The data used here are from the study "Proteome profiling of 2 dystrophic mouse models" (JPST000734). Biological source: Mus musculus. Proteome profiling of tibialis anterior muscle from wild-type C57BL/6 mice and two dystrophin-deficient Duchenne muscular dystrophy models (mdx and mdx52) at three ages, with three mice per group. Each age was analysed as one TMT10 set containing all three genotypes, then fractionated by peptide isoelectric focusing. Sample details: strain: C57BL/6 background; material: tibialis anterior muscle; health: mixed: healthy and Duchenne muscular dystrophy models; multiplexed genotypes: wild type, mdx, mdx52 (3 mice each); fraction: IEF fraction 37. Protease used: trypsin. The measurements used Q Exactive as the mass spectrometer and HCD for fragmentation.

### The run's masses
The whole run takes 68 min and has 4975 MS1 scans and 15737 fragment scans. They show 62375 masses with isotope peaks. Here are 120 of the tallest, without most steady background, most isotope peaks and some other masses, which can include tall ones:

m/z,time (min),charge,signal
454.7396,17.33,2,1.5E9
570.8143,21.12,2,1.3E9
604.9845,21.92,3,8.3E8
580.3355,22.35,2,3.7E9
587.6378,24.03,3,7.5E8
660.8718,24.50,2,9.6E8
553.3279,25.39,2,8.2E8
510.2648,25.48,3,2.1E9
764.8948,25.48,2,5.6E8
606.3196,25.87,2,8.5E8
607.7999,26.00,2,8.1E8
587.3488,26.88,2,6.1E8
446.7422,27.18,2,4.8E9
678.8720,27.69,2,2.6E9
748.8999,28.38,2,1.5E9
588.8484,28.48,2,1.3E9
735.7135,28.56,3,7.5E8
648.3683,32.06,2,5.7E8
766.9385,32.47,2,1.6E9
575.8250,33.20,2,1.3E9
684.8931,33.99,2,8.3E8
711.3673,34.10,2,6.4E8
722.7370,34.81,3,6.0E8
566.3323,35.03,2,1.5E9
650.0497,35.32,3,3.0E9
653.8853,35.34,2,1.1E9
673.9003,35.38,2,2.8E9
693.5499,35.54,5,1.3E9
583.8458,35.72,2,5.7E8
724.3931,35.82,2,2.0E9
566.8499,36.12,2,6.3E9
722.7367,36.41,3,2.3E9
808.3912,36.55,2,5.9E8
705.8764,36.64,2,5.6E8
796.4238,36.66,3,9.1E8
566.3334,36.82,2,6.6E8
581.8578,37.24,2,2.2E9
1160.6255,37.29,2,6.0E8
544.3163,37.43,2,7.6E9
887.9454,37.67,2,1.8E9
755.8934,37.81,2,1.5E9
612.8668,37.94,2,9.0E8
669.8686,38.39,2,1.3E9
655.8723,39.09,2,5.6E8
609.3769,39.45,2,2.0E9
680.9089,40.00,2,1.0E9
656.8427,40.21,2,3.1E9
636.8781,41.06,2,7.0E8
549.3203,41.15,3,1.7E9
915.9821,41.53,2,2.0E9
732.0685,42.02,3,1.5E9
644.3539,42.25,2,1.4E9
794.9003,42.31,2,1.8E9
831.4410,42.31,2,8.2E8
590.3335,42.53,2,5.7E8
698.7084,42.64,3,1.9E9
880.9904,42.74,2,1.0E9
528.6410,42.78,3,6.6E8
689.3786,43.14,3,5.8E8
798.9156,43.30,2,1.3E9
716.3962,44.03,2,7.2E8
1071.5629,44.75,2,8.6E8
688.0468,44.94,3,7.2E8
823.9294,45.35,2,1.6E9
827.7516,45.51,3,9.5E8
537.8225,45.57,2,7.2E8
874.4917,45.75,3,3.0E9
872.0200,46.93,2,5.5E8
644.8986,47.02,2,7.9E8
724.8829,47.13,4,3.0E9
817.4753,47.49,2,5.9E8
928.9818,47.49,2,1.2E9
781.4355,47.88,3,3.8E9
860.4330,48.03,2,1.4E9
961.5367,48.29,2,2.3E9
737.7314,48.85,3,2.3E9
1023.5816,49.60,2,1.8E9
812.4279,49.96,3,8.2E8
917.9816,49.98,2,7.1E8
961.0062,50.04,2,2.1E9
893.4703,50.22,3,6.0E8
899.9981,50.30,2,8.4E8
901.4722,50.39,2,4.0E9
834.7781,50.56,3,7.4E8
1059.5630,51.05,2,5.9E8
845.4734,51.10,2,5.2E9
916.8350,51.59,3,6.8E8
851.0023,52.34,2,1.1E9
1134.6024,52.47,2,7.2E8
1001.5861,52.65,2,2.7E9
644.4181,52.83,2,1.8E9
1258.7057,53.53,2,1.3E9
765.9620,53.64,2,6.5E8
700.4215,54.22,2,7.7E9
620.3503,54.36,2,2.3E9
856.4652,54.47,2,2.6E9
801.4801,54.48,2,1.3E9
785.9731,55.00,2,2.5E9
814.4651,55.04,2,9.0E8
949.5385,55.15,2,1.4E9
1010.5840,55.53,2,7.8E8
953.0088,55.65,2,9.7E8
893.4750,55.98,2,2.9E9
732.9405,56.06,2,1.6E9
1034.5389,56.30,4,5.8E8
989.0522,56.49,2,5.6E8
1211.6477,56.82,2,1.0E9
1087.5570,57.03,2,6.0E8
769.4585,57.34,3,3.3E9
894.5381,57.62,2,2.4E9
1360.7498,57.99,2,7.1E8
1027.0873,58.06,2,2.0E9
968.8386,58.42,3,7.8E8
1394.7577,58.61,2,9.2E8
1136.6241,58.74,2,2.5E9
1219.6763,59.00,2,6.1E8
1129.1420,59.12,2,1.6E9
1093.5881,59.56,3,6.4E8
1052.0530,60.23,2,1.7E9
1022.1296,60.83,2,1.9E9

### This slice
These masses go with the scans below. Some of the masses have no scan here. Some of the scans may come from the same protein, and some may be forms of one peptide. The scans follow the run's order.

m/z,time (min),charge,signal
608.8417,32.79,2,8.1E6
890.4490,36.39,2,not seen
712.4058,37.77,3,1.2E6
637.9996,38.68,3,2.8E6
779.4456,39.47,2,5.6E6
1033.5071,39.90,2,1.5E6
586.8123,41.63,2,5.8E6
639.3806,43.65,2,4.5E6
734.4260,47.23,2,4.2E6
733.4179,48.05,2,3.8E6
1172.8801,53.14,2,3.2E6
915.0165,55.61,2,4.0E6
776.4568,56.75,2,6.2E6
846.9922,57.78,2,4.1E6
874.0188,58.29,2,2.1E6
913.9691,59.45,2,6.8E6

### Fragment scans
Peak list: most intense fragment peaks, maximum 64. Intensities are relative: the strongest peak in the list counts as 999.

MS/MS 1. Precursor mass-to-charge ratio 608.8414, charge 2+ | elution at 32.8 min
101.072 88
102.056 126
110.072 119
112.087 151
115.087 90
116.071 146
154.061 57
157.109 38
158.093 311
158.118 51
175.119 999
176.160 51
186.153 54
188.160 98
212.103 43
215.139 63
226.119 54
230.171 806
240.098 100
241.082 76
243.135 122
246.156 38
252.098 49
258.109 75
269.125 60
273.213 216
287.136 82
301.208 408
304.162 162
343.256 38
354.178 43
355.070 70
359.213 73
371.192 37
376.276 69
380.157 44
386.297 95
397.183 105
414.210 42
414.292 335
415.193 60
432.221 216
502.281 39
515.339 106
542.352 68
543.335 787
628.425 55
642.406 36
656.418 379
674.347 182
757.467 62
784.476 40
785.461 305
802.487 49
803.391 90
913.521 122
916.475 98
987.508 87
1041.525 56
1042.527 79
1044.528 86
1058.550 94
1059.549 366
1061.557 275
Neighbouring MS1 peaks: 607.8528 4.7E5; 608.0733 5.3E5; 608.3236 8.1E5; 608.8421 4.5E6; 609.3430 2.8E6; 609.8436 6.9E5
Peptide candidates:
1. [+229.1629]-ALELEQER, 99%
Interpreted peaks: 175.119 -> y1, 304.162 -> y2, 432.221 -> y3, 674.347 -> y5, 803.391 -> y6, 916.475 -> y7, 301.208 -> b1, 414.292 -> b2, 543.335 -> b3, 656.418 -> b4, 785.461 -> b5, 913.521 -> b6, 157.109 -> y1-H2O, 158.093 -> y1-NH3, 287.136 -> y2-NH3, 414.210 -> y3-H2O, 415.193 -> y3-NH3, 273.213 -> a1, 386.297 -> a2, 515.339 -> a3, 628.425 -> a4, 757.467 -> a5, 215.139 -> LE-CO internal, 240.098 -> EQ-H2O internal, 243.135 -> LE internal, 258.109 -> EQ internal, 371.192 -> LEQ internal, 101.072 -> imm. Q, 102.056 -> imm. E, 112.087 -> imm. R-NH3, 230.171 -> cleaved tag

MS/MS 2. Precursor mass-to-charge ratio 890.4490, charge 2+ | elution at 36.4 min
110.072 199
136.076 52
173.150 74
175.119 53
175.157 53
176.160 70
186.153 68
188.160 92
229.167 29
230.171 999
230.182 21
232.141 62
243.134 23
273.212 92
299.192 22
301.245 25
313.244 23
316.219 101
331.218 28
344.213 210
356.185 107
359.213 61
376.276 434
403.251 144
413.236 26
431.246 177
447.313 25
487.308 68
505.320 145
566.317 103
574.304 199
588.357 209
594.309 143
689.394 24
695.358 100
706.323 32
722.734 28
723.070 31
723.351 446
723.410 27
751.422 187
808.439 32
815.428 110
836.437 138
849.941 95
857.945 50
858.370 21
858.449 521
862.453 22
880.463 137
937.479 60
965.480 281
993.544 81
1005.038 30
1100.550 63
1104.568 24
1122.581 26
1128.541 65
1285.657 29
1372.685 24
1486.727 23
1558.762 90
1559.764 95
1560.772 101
Peptide candidates:
1. [+229.1629]-NSYEIEYM[+15.9949]EK[+229.1629], 99%
Interpreted peaks: 376.276 -> y1, 505.320 -> y2, 344.213 -> b1, 431.246 -> b2, 594.309 -> b3, 723.351 -> b4, 836.437 -> b5, 965.480 -> b6, 1128.541 -> b7, 487.308 -> y2-H2O, 588.357 -> y3-CH4SO, 751.422 -> y4-CH4SO, 880.463 -> y5-CH4SO, 993.544 -> y6-CH4SO, 1285.657 -> y8-CH4SO, 1372.685 -> y9-CH4SO, 413.236 -> b2-H2O, 706.323 -> b4-NH3, 316.219 -> a1, 403.251 -> a2, 566.317 -> a3, 695.358 -> a4, 808.439 -> a5, 937.479 -> a6, 1100.550 -> a7, 858.449 -> parent-CH4SO(2+), 136.076 -> imm. Y, 230.171 -> cleaved tag

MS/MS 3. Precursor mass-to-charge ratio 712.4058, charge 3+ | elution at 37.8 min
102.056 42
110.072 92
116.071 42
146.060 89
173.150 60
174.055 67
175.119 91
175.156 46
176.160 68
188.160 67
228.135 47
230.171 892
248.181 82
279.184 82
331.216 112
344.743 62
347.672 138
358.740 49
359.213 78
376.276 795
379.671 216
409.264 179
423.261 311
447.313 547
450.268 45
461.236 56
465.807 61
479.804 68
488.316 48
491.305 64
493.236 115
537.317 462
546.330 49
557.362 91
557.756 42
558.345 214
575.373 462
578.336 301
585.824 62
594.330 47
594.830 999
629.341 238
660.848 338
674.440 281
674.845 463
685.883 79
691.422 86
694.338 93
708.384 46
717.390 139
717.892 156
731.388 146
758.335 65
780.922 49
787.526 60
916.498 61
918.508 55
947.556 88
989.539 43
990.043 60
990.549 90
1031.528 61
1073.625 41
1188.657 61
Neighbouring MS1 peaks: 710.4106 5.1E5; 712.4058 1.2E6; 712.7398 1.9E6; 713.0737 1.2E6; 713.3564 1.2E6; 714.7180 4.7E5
Peptide candidates:
1. [+229.1629]-EK[+229.1629]EIDDC[+57.0215]LVQAK[+229.1629], 99%
Interpreted peaks: 376.276 -> y1, 447.313 -> y2, 575.373 -> y3, 674.440 -> y4, 787.526 -> y5, 947.556 -> y6, 359.213 -> b1, 358.740 -> b2(2+), 423.261 -> b3(2+), 479.804 -> b4(2+), 1073.625 -> b5, 537.317 -> b5(2+), 1188.657 -> b6, 594.830 -> b6(2+), 674.845 -> b7(2+), 731.388 -> b8(2+), 780.922 -> b9(2+), 557.362 -> y3-H2O, 558.345 -> y3-NH3, 585.824 -> b6-H2O(2+), 331.216 -> a1, 228.135 -> VQ internal, 102.056 -> imm. E, 230.171 -> cleaved tag

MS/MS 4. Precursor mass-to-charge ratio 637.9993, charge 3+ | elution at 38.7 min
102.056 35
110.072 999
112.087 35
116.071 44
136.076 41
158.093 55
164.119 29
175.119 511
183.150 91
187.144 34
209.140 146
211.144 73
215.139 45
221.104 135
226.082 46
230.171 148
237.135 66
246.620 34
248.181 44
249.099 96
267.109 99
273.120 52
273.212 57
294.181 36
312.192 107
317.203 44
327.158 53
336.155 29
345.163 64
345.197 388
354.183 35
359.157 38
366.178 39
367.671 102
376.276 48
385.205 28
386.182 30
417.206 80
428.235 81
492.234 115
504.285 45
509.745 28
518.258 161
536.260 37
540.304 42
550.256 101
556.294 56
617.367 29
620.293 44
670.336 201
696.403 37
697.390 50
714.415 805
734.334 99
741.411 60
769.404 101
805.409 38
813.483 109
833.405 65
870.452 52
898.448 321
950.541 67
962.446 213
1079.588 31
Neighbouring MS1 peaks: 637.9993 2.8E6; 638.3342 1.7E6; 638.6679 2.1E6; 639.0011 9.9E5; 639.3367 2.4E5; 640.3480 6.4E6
Peptide candidates:
1. [+229.1629]-N[+0.9840]M[+15.9949]QNVEHVPLTLDR, 99%
Interpreted peaks: 175.119 -> y1, 617.367 -> y5, 714.415 -> y6, 813.483 -> y7, 950.541 -> y8, 1079.588 -> y9, 345.197 -> b1, 492.234 -> b2, 620.293 -> b3, 734.334 -> b4, 833.405 -> b5, 962.446 -> b6, 550.256 -> b7(2+), 158.093 -> y1-NH3, 273.120 -> y2-NH3, 696.403 -> y6-H2O, 697.390 -> y6-NH3, 428.235 -> b2-CH4SO, 556.294 -> b3-CH4SO, 670.336 -> b4-CH4SO, 769.404 -> b5-CH4SO, 898.448 -> b6-CH4SO, 317.203 -> a1, 805.409 -> a5, 183.150 -> PL-CO internal, 187.144 -> LT-CO internal, 209.140 -> HV-CO internal, 211.144 -> PL internal, 215.139 -> LT internal, 237.135 -> HV internal, 249.099 -> EH-H2O internal, 267.109 -> EH internal, 294.181 -> PLT-H2O internal, 312.192 -> PLT internal, 366.178 -> VEH internal, 540.304 -> PLTLD internal, 102.056 -> imm. E, 110.072 -> imm. H, 112.087 -> imm. R-NH3, 230.171 -> cleaved tag

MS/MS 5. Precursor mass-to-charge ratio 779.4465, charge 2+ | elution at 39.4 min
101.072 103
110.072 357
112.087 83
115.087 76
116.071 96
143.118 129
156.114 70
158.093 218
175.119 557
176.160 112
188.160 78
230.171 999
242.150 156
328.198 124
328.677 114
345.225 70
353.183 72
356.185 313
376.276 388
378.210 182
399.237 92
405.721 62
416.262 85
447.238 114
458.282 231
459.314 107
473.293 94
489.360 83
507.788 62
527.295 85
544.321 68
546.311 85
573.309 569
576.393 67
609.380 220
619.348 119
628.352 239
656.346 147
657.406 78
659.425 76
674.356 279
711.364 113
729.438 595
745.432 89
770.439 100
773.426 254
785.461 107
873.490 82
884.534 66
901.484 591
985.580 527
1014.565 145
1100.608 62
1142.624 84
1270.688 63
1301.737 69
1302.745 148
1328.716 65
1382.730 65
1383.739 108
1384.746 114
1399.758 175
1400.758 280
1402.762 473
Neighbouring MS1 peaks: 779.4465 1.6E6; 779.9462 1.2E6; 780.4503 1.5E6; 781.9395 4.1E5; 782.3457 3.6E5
Peptide candidates:
1. [+229.1629]-K[+100.0160]DTVQIQAGLR, 90%
Interpreted peaks: 175.119 -> y1, 345.225 -> y3, 416.262 -> y4, 544.321 -> y5, 657.406 -> y6, 785.461 -> y7, 884.534 -> y8, 985.580 -> y9, 1100.608 -> y10, 458.282 -> b1, 573.309 -> b2, 674.356 -> b3, 773.426 -> b4, 901.484 -> b5, 1014.565 -> b6, 507.788 -> b6(2+), 1142.624 -> b7, 1270.688 -> b9, 158.093 -> y1-NH3, 328.198 -> y3-NH3, 399.237 -> y4-NH3, 527.295 -> y5-NH3, 656.346 -> b3-H2O, 745.432 -> a4, 873.490 -> a5, 770.439 -> parent-H2O(2+), 242.150 -> QI internal, 101.072 -> imm. Q, 112.087 -> imm. R-NH3, 230.171 -> cleaved tag

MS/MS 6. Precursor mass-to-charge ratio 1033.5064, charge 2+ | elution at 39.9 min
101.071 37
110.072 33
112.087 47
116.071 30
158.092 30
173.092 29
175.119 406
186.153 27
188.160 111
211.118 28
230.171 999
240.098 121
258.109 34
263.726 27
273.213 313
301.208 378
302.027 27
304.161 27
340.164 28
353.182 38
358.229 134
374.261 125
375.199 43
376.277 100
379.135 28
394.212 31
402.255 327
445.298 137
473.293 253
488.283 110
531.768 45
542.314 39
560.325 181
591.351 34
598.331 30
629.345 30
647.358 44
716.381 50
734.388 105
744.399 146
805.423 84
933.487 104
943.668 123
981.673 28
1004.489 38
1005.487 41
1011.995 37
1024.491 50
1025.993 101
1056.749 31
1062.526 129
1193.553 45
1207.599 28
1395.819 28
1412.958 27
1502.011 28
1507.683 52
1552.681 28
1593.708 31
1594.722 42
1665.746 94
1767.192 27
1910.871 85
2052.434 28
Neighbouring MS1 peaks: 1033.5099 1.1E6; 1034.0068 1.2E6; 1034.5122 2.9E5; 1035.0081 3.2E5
Peptide candidates:
1. [+229.1629]-ATASSSAQEMEQQLAER, 99%
Interpreted peaks: 175.119 -> y1, 304.161 -> y2, 375.199 -> y3, 488.283 -> y4, 744.399 -> y6, 1004.489 -> y8, 1593.708 -> y14, 301.208 -> b1, 402.255 -> b2, 473.293 -> b3, 560.325 -> b4, 647.358 -> b5, 734.388 -> b6, 805.423 -> b7, 933.487 -> b8, 1062.526 -> b9, 158.092 -> y1-NH3, 598.331 -> y5-H2O, 542.314 -> b4-H2O, 629.345 -> b5-H2O, 716.381 -> b6-H2O, 273.213 -> a1, 374.261 -> a2, 445.298 -> a3, 1024.491 -> parent-H2O(2+), 173.092 -> TA internal, 240.098 -> QE-H2O internal, 258.109 -> QE internal, 101.071 -> imm. Q, 112.087 -> imm. R-NH3, 230.171 -> cleaved tag, 1005.487 -> y8 M+1, 1594.722 -> y14 M+1

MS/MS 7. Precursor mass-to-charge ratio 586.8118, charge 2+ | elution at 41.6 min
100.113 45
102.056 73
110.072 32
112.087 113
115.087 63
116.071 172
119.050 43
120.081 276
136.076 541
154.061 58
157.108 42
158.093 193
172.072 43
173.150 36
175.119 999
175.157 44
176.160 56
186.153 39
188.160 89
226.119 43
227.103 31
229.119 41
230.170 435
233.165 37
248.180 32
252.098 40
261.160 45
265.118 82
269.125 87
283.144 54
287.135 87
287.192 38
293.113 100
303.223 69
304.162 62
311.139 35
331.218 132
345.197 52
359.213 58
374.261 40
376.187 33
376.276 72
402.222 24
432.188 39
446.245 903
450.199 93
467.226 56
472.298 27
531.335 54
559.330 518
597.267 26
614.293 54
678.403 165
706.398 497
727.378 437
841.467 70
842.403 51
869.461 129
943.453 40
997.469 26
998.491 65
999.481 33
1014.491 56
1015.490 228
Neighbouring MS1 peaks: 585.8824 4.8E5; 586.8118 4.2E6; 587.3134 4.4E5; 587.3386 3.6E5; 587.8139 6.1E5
Peptide candidates:
1. [+229.1629]-TDLFYER, 99%
Interpreted peaks: 175.119 -> y1, 304.162 -> y2, 467.226 -> y3, 614.293 -> y4, 727.378 -> y5, 842.403 -> y6, 331.218 -> b1, 446.245 -> b2, 559.330 -> b3, 706.398 -> b4, 869.461 -> b5, 157.108 -> y1-H2O, 158.093 -> y1-NH3, 287.135 -> y2-NH3, 450.199 -> y3-NH3, 597.267 -> y4-NH3, 303.223 -> a1, 531.335 -> a3, 678.403 -> a4, 841.467 -> a5, 229.119 -> DL internal, 233.165 -> LF-CO internal, 261.160 -> LF internal, 265.118 -> YE-CO internal, 283.144 -> FY-CO internal, 293.113 -> YE internal, 311.139 -> FY internal, 376.187 -> DLF internal, 102.056 -> imm. E, 112.087 -> imm. R-NH3, 120.081 -> imm. F, 136.076 -> imm. Y, 230.170 -> cleaved tag

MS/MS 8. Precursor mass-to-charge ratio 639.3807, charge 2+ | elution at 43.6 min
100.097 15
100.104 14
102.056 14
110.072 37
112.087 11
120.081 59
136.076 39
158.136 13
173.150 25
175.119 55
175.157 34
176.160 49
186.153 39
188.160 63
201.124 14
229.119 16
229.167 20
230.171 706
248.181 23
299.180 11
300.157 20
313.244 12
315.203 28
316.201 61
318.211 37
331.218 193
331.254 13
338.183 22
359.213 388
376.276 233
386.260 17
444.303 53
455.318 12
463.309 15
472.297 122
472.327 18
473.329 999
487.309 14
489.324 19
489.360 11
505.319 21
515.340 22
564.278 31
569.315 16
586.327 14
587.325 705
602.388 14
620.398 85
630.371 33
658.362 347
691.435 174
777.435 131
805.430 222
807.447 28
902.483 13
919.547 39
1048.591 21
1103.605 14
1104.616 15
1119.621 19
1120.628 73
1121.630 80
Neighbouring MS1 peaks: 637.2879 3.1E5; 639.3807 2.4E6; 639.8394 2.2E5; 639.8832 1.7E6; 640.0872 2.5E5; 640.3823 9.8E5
Peptide candidates:
1. [+229.1629]-ELDAFPK[+229.1629], 99%
Interpreted peaks: 376.276 -> y1, 473.329 -> y2, 620.398 -> y3, 691.435 -> y4, 919.547 -> y6, 359.213 -> b1, 472.297 -> b2, 587.325 -> b3, 658.362 -> b4, 805.430 -> b5, 902.483 -> b6, 455.318 -> y2-H2O, 602.388 -> y3-H2O, 569.315 -> b3-H2O, 331.218 -> a1, 444.303 -> a2, 777.435 -> a5, 630.371 -> parent-H2O(2+), 201.124 -> LD-CO internal, 229.119 -> LD internal, 300.157 -> LDA internal, 102.056 -> imm. E, 120.081 -> imm. F, 230.171 -> cleaved tag

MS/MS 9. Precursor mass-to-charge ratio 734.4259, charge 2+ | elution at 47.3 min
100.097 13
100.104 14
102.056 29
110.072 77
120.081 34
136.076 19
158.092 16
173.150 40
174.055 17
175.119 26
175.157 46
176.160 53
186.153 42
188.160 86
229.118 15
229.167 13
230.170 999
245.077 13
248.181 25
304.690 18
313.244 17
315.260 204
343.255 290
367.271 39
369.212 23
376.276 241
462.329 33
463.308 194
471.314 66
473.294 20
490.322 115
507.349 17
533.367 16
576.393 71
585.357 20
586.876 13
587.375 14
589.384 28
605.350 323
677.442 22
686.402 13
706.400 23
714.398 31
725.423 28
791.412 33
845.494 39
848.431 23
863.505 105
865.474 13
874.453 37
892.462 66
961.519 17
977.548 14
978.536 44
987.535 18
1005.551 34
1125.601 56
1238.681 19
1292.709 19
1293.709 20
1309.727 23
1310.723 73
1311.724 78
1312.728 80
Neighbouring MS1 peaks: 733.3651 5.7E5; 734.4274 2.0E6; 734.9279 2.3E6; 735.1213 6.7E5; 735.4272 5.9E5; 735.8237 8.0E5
Peptide candidates:
1. [+229.1629]-LFDEGTISK[+229.1629], 99%
Interpreted peaks: 376.276 -> y1, 463.308 -> y2, 576.393 -> y3, 677.442 -> y4, 863.505 -> y6, 978.536 -> y7, 1125.601 -> y8, 343.255 -> b1, 490.322 -> b2, 605.350 -> b3, 791.412 -> b5, 892.462 -> b6, 1005.551 -> b7, 845.494 -> y6-H2O, 874.453 -> b6-H2O, 987.535 -> b7-H2O, 315.260 -> a1, 462.329 -> a2, 977.548 -> a7, 725.423 -> parent-H2O(2+), 245.077 -> DE internal, 102.056 -> imm. E, 120.081 -> imm. F, 230.170 -> cleaved tag

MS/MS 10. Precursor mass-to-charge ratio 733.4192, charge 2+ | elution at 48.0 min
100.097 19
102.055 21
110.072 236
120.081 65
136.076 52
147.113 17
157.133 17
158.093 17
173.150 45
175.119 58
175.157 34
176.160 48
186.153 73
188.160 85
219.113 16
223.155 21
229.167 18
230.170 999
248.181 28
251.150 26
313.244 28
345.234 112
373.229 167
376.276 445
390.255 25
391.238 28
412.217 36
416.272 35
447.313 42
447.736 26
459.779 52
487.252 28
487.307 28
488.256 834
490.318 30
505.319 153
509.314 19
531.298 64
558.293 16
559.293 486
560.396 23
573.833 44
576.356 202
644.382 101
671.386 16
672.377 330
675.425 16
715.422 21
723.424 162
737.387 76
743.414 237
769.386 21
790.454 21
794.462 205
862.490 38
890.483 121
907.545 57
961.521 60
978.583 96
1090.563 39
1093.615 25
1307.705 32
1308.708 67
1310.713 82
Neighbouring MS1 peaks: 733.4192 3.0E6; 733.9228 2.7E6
Peptide candidates:
1. [+229.1629]-E[+14.0157]DAIAFAEK[+229.1629], 90%
Interpreted peaks: 376.276 -> y1, 505.319 -> y2, 576.356 -> y3, 723.424 -> y4, 794.462 -> y5, 907.545 -> y6, 978.583 -> y7, 1093.615 -> y8, 373.229 -> b1, 488.256 -> b2, 559.293 -> b3, 672.377 -> b4, 743.414 -> b5, 890.483 -> b6, 961.521 -> b7, 1090.563 -> b8, 487.307 -> y2-H2O, 345.234 -> a1, 531.298 -> a3, 644.382 -> a4, 715.422 -> a5, 862.490 -> a6, 219.113 -> AF internal, 102.055 -> imm. E, 120.081 -> imm. F, 230.170 -> cleaved tag

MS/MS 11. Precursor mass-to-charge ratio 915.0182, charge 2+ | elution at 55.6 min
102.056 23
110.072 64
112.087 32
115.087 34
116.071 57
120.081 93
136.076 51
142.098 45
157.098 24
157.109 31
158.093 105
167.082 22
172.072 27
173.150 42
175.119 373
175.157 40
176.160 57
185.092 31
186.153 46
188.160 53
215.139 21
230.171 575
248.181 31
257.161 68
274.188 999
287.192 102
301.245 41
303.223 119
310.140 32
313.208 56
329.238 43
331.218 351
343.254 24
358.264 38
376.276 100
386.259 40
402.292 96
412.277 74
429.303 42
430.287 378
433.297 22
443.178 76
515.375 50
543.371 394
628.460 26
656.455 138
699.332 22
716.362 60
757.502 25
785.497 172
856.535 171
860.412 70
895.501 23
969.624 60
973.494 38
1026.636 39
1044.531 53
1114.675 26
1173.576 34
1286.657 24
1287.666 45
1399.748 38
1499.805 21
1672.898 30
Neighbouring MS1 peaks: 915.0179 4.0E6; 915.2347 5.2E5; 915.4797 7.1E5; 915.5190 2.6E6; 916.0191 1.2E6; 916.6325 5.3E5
Peptide candidates:
1. [+229.1629]-TVLLEALGSPSE[+14.0157]DVR, 70%
2. [+229.1629]-TVLLEALGSPSED[+14.0157]VR, 15%
The site of the modification is ambiguous.
Interpreted peaks, taking the likeliest candidate: 175.119 -> y1, 274.188 -> y2, 716.362 -> y6, 860.412 -> y8, 973.494 -> y9, 1044.531 -> y10, 1173.576 -> y11, 1286.657 -> y12, 1399.748 -> y13, 331.218 -> b1, 430.287 -> b2, 543.371 -> b3, 656.455 -> b4, 785.497 -> b5, 856.535 -> b6, 969.624 -> b7, 1026.636 -> b8, 157.109 -> y1-H2O, 158.093 -> y1-NH3, 257.161 -> y2-NH3, 699.332 -> y6-NH3, 412.277 -> b2-H2O, 303.223 -> a1, 402.292 -> a2, 515.375 -> a3, 628.460 -> a4, 757.502 -> a5, 157.098 -> SP-CO internal, 167.082 -> SP-H2O internal, 185.092 -> SP internal, 443.178 -> PSE[+14.0157]D internal, 102.056 -> imm. E, 112.087 -> imm. R-NH3, 230.171 -> cleaved tag

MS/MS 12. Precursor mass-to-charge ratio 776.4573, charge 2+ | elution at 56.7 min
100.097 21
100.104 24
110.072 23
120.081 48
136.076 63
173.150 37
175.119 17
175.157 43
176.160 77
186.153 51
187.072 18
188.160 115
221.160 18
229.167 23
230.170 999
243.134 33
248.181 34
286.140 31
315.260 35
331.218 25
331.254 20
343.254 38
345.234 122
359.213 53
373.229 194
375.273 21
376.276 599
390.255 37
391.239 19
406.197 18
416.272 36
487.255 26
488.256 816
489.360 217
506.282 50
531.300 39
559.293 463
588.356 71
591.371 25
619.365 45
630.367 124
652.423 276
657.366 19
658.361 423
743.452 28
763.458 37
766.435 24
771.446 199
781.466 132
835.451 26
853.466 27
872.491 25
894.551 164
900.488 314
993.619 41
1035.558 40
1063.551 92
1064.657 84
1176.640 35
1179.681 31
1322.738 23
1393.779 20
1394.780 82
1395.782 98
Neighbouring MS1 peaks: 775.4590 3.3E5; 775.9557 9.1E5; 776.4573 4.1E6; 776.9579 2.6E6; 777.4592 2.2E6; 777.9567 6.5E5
Peptide candidates:
1. [+229.1629]-E[+14.0157]DAVLEYLK[+229.1629], 90%
Interpreted peaks: 376.276 -> y1, 489.360 -> y2, 652.423 -> y3, 781.466 -> y4, 391.239 -> y4(2+), 894.551 -> y5, 993.619 -> y6, 1064.657 -> y7, 1179.681 -> y8, 373.229 -> b1, 488.256 -> b2, 559.293 -> b3, 658.361 -> b4, 771.446 -> b5, 900.488 -> b6, 1063.551 -> b7, 1176.640 -> b8, 763.458 -> y4-H2O, 345.234 -> a1, 531.300 -> a3, 630.367 -> a4, 743.452 -> a5, 872.491 -> a6, 1035.558 -> a7, 187.072 -> DA internal, 243.134 -> LE internal, 286.140 -> DAV internal, 406.197 -> LEY internal, 136.076 -> imm. Y, 230.170 -> cleaved tag

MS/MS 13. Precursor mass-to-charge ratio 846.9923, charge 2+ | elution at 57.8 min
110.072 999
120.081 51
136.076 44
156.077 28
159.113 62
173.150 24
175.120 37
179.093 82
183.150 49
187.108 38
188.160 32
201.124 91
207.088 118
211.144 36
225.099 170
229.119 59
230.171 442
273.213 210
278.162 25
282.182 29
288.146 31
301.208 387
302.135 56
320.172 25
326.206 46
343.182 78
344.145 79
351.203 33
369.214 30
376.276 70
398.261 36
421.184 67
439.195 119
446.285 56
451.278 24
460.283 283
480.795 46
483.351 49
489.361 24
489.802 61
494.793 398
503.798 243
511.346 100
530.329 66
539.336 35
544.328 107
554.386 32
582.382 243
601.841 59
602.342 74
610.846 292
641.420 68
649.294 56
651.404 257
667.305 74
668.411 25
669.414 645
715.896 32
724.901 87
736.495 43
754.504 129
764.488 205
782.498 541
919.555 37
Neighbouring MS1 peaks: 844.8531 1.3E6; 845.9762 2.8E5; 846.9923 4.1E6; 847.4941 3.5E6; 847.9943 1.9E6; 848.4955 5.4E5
Peptide candidates:
1. [+229.1629]-APIASIHSVDLDLL, 85%
Interpreted peaks: 301.208 -> b1, 398.261 -> b2, 511.346 -> b3, 582.382 -> b4, 669.414 -> b5, 782.498 -> b6, 919.555 -> b7, 460.283 -> b7(2+), 503.798 -> b8(2+), 610.846 -> b10(2+), 724.901 -> b12(2+), 651.404 -> b5-H2O, 764.488 -> b6-H2O, 451.278 -> b7-H2O(2+), 494.793 -> b8-H2O(2+), 544.328 -> b9-H2O(2+), 601.841 -> b10-H2O(2+), 715.896 -> b12-H2O(2+), 273.213 -> a1, 483.351 -> a3, 554.386 -> a4, 641.420 -> a5, 754.504 -> a6, 159.113 -> SV-CO internal, 183.150 -> PI-CO internal, 187.108 -> SV internal, 201.124 -> SI internal, 207.088 -> HS-H2O internal, 211.144 -> PI internal, 225.099 -> HS internal, 229.119 -> DL internal, 282.182 -> PIA internal, 302.135 -> SVD internal, 344.145 -> DLD internal, 369.214 -> PIAS internal, 439.195 -> HSVD internal, 110.072 -> imm. H, 230.171 -> cleaved tag, 602.342 -> b10-H2O(2+) M+1

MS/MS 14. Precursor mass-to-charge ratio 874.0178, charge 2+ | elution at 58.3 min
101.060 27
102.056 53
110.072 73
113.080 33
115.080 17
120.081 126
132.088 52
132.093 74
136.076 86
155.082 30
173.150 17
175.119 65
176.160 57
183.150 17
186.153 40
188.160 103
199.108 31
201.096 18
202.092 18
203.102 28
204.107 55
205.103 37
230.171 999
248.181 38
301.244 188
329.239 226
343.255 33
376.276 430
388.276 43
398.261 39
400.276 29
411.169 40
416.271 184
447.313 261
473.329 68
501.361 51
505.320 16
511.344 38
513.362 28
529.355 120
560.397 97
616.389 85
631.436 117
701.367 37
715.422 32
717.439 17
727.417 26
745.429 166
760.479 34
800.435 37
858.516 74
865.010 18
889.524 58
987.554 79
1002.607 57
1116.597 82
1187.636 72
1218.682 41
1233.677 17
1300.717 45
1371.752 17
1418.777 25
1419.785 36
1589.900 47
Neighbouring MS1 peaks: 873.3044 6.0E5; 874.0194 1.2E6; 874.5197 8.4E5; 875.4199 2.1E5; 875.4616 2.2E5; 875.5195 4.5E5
Peptide candidates:
1. [+229.1629]-VSLSEIEEALAK[+229.1629], 99%
Interpreted peaks: 376.276 -> y1, 447.313 -> y2, 560.397 -> y3, 631.436 -> y4, 760.479 -> y5, 889.524 -> y6, 1002.607 -> y7, 1218.682 -> y9, 329.239 -> b1, 416.271 -> b2, 529.355 -> b3, 616.389 -> b4, 745.429 -> b5, 858.516 -> b6, 987.554 -> b7, 1116.597 -> b8, 1187.636 -> b9, 1300.717 -> b10, 1371.752 -> b11, 398.261 -> b2-H2O, 511.344 -> b3-H2O, 727.417 -> b5-H2O, 301.244 -> a1, 388.276 -> a2, 501.361 -> a3, 717.439 -> a5, 865.010 -> parent-H2O(2+), 102.056 -> imm. E, 230.171 -> cleaved tag

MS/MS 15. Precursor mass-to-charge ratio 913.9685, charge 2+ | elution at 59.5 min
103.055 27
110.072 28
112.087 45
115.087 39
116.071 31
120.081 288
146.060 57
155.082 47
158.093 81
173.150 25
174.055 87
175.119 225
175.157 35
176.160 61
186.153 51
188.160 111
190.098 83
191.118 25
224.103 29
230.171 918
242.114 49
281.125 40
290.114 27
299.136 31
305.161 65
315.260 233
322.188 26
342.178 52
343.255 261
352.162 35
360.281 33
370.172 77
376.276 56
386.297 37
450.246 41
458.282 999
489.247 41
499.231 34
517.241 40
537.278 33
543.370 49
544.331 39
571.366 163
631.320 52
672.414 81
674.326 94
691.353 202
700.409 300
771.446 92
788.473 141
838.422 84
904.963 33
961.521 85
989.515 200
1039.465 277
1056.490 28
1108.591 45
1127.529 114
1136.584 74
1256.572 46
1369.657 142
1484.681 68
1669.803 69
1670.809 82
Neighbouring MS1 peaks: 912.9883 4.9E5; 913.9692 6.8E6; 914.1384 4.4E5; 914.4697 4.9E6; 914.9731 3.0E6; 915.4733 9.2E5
Peptide candidates:
1. [+229.1629]-LDLEAW[+31.9898]FPGSGAFR, 90%
Interpreted peaks: 175.119 -> y1, 322.188 -> y2, 450.246 -> y4, 537.278 -> y5, 691.353 -> y7, 838.422 -> y8, 1056.490 -> y9, 1127.529 -> y10, 1256.572 -> y11, 1369.657 -> y12, 1484.681 -> y13, 343.255 -> b1, 458.282 -> b2, 571.366 -> b3, 700.409 -> b4, 771.446 -> b5, 989.515 -> b6, 1136.584 -> b7, 158.093 -> y1-NH3, 305.161 -> y2-NH3, 674.326 -> y7-NH3, 1039.465 -> y9-NH3, 315.260 -> a1, 543.370 -> a3, 672.414 -> a4, 961.521 -> a6, 1108.591 -> a7, 904.963 -> parent-H2O(2+), 155.082 -> PG internal, 224.103 -> PGS-H2O internal, 242.114 -> PGS internal, 290.114 -> AW[+31.9898] internal, 299.136 -> PGSG internal, 370.172 -> PGSGA internal, 517.241 -> PGSGAF internal, 112.087 -> imm. R-NH3, 120.081 -> imm. F, 230.171 -> cleaved tag

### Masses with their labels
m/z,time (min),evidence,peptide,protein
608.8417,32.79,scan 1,[+229.1629]-ALELEQER,Msn (or a close relative)
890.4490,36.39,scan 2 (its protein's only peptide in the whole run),[+229.1629]-NSYEIEYM[+15.9949]EK[+229.1629],Tacc2 (rests on one peptide)
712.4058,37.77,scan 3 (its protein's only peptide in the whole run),[+229.1629]-EK[+229.1629]EIDDC[+57.0215]LVQAK[+229.1629],Reep1 (rests on one peptide)
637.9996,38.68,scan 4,[+229.1629]-N[+0.9840]M[+15.9949]QNVEHVPLTLDR,Psmb1
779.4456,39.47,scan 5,[+229.1629]-K[+100.0160]DTVQIQAGLR,Cacna1s
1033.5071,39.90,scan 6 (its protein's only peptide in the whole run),[+229.1629]-ATASSSAQEMEQQLAER,Cops7b (rests on one peptide)
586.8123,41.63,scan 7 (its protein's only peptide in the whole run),[+229.1629]-TDLFYER,Phf5a (rests on one peptide)
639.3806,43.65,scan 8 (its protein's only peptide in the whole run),[+229.1629]-ELDAFPK[+229.1629],Ergic2 (rests on one peptide)
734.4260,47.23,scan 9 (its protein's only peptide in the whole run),[+229.1629]-LFDEGTISK[+229.1629],Mb21d2 (rests on one peptide)
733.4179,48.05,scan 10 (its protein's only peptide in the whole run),[+229.1629]-E[+14.0157]DAIAFAEK[+229.1629],Ndufs4 (rests on one peptide)
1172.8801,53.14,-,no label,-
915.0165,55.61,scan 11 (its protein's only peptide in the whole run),[+229.1629]-TVLLEALGSPSE[+14.0157]DVR (site uncertain),Cand2 (rests on one peptide)
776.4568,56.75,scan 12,[+229.1629]-E[+14.0157]DAVLEYLK[+229.1629],Msn
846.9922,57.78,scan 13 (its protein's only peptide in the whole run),[+229.1629]-APIASIHSVDLDLL,Mllt11 (rests on one peptide)
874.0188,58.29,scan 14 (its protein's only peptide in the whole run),[+229.1629]-VSLSEIEEALAK[+229.1629],Map4 (rests on one peptide)
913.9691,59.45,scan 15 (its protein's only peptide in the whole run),[+229.1629]-LDLEAW[+31.9898]FPGSGAFR,Sars1 (rests on one peptide)

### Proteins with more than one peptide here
- Scans 1 and 12: 2 peptides of Moesin (Msn, P26041). These scans cover residues 185-193 and 372-379 of its 577 residues. 1 of the peptides could also come from a close relative.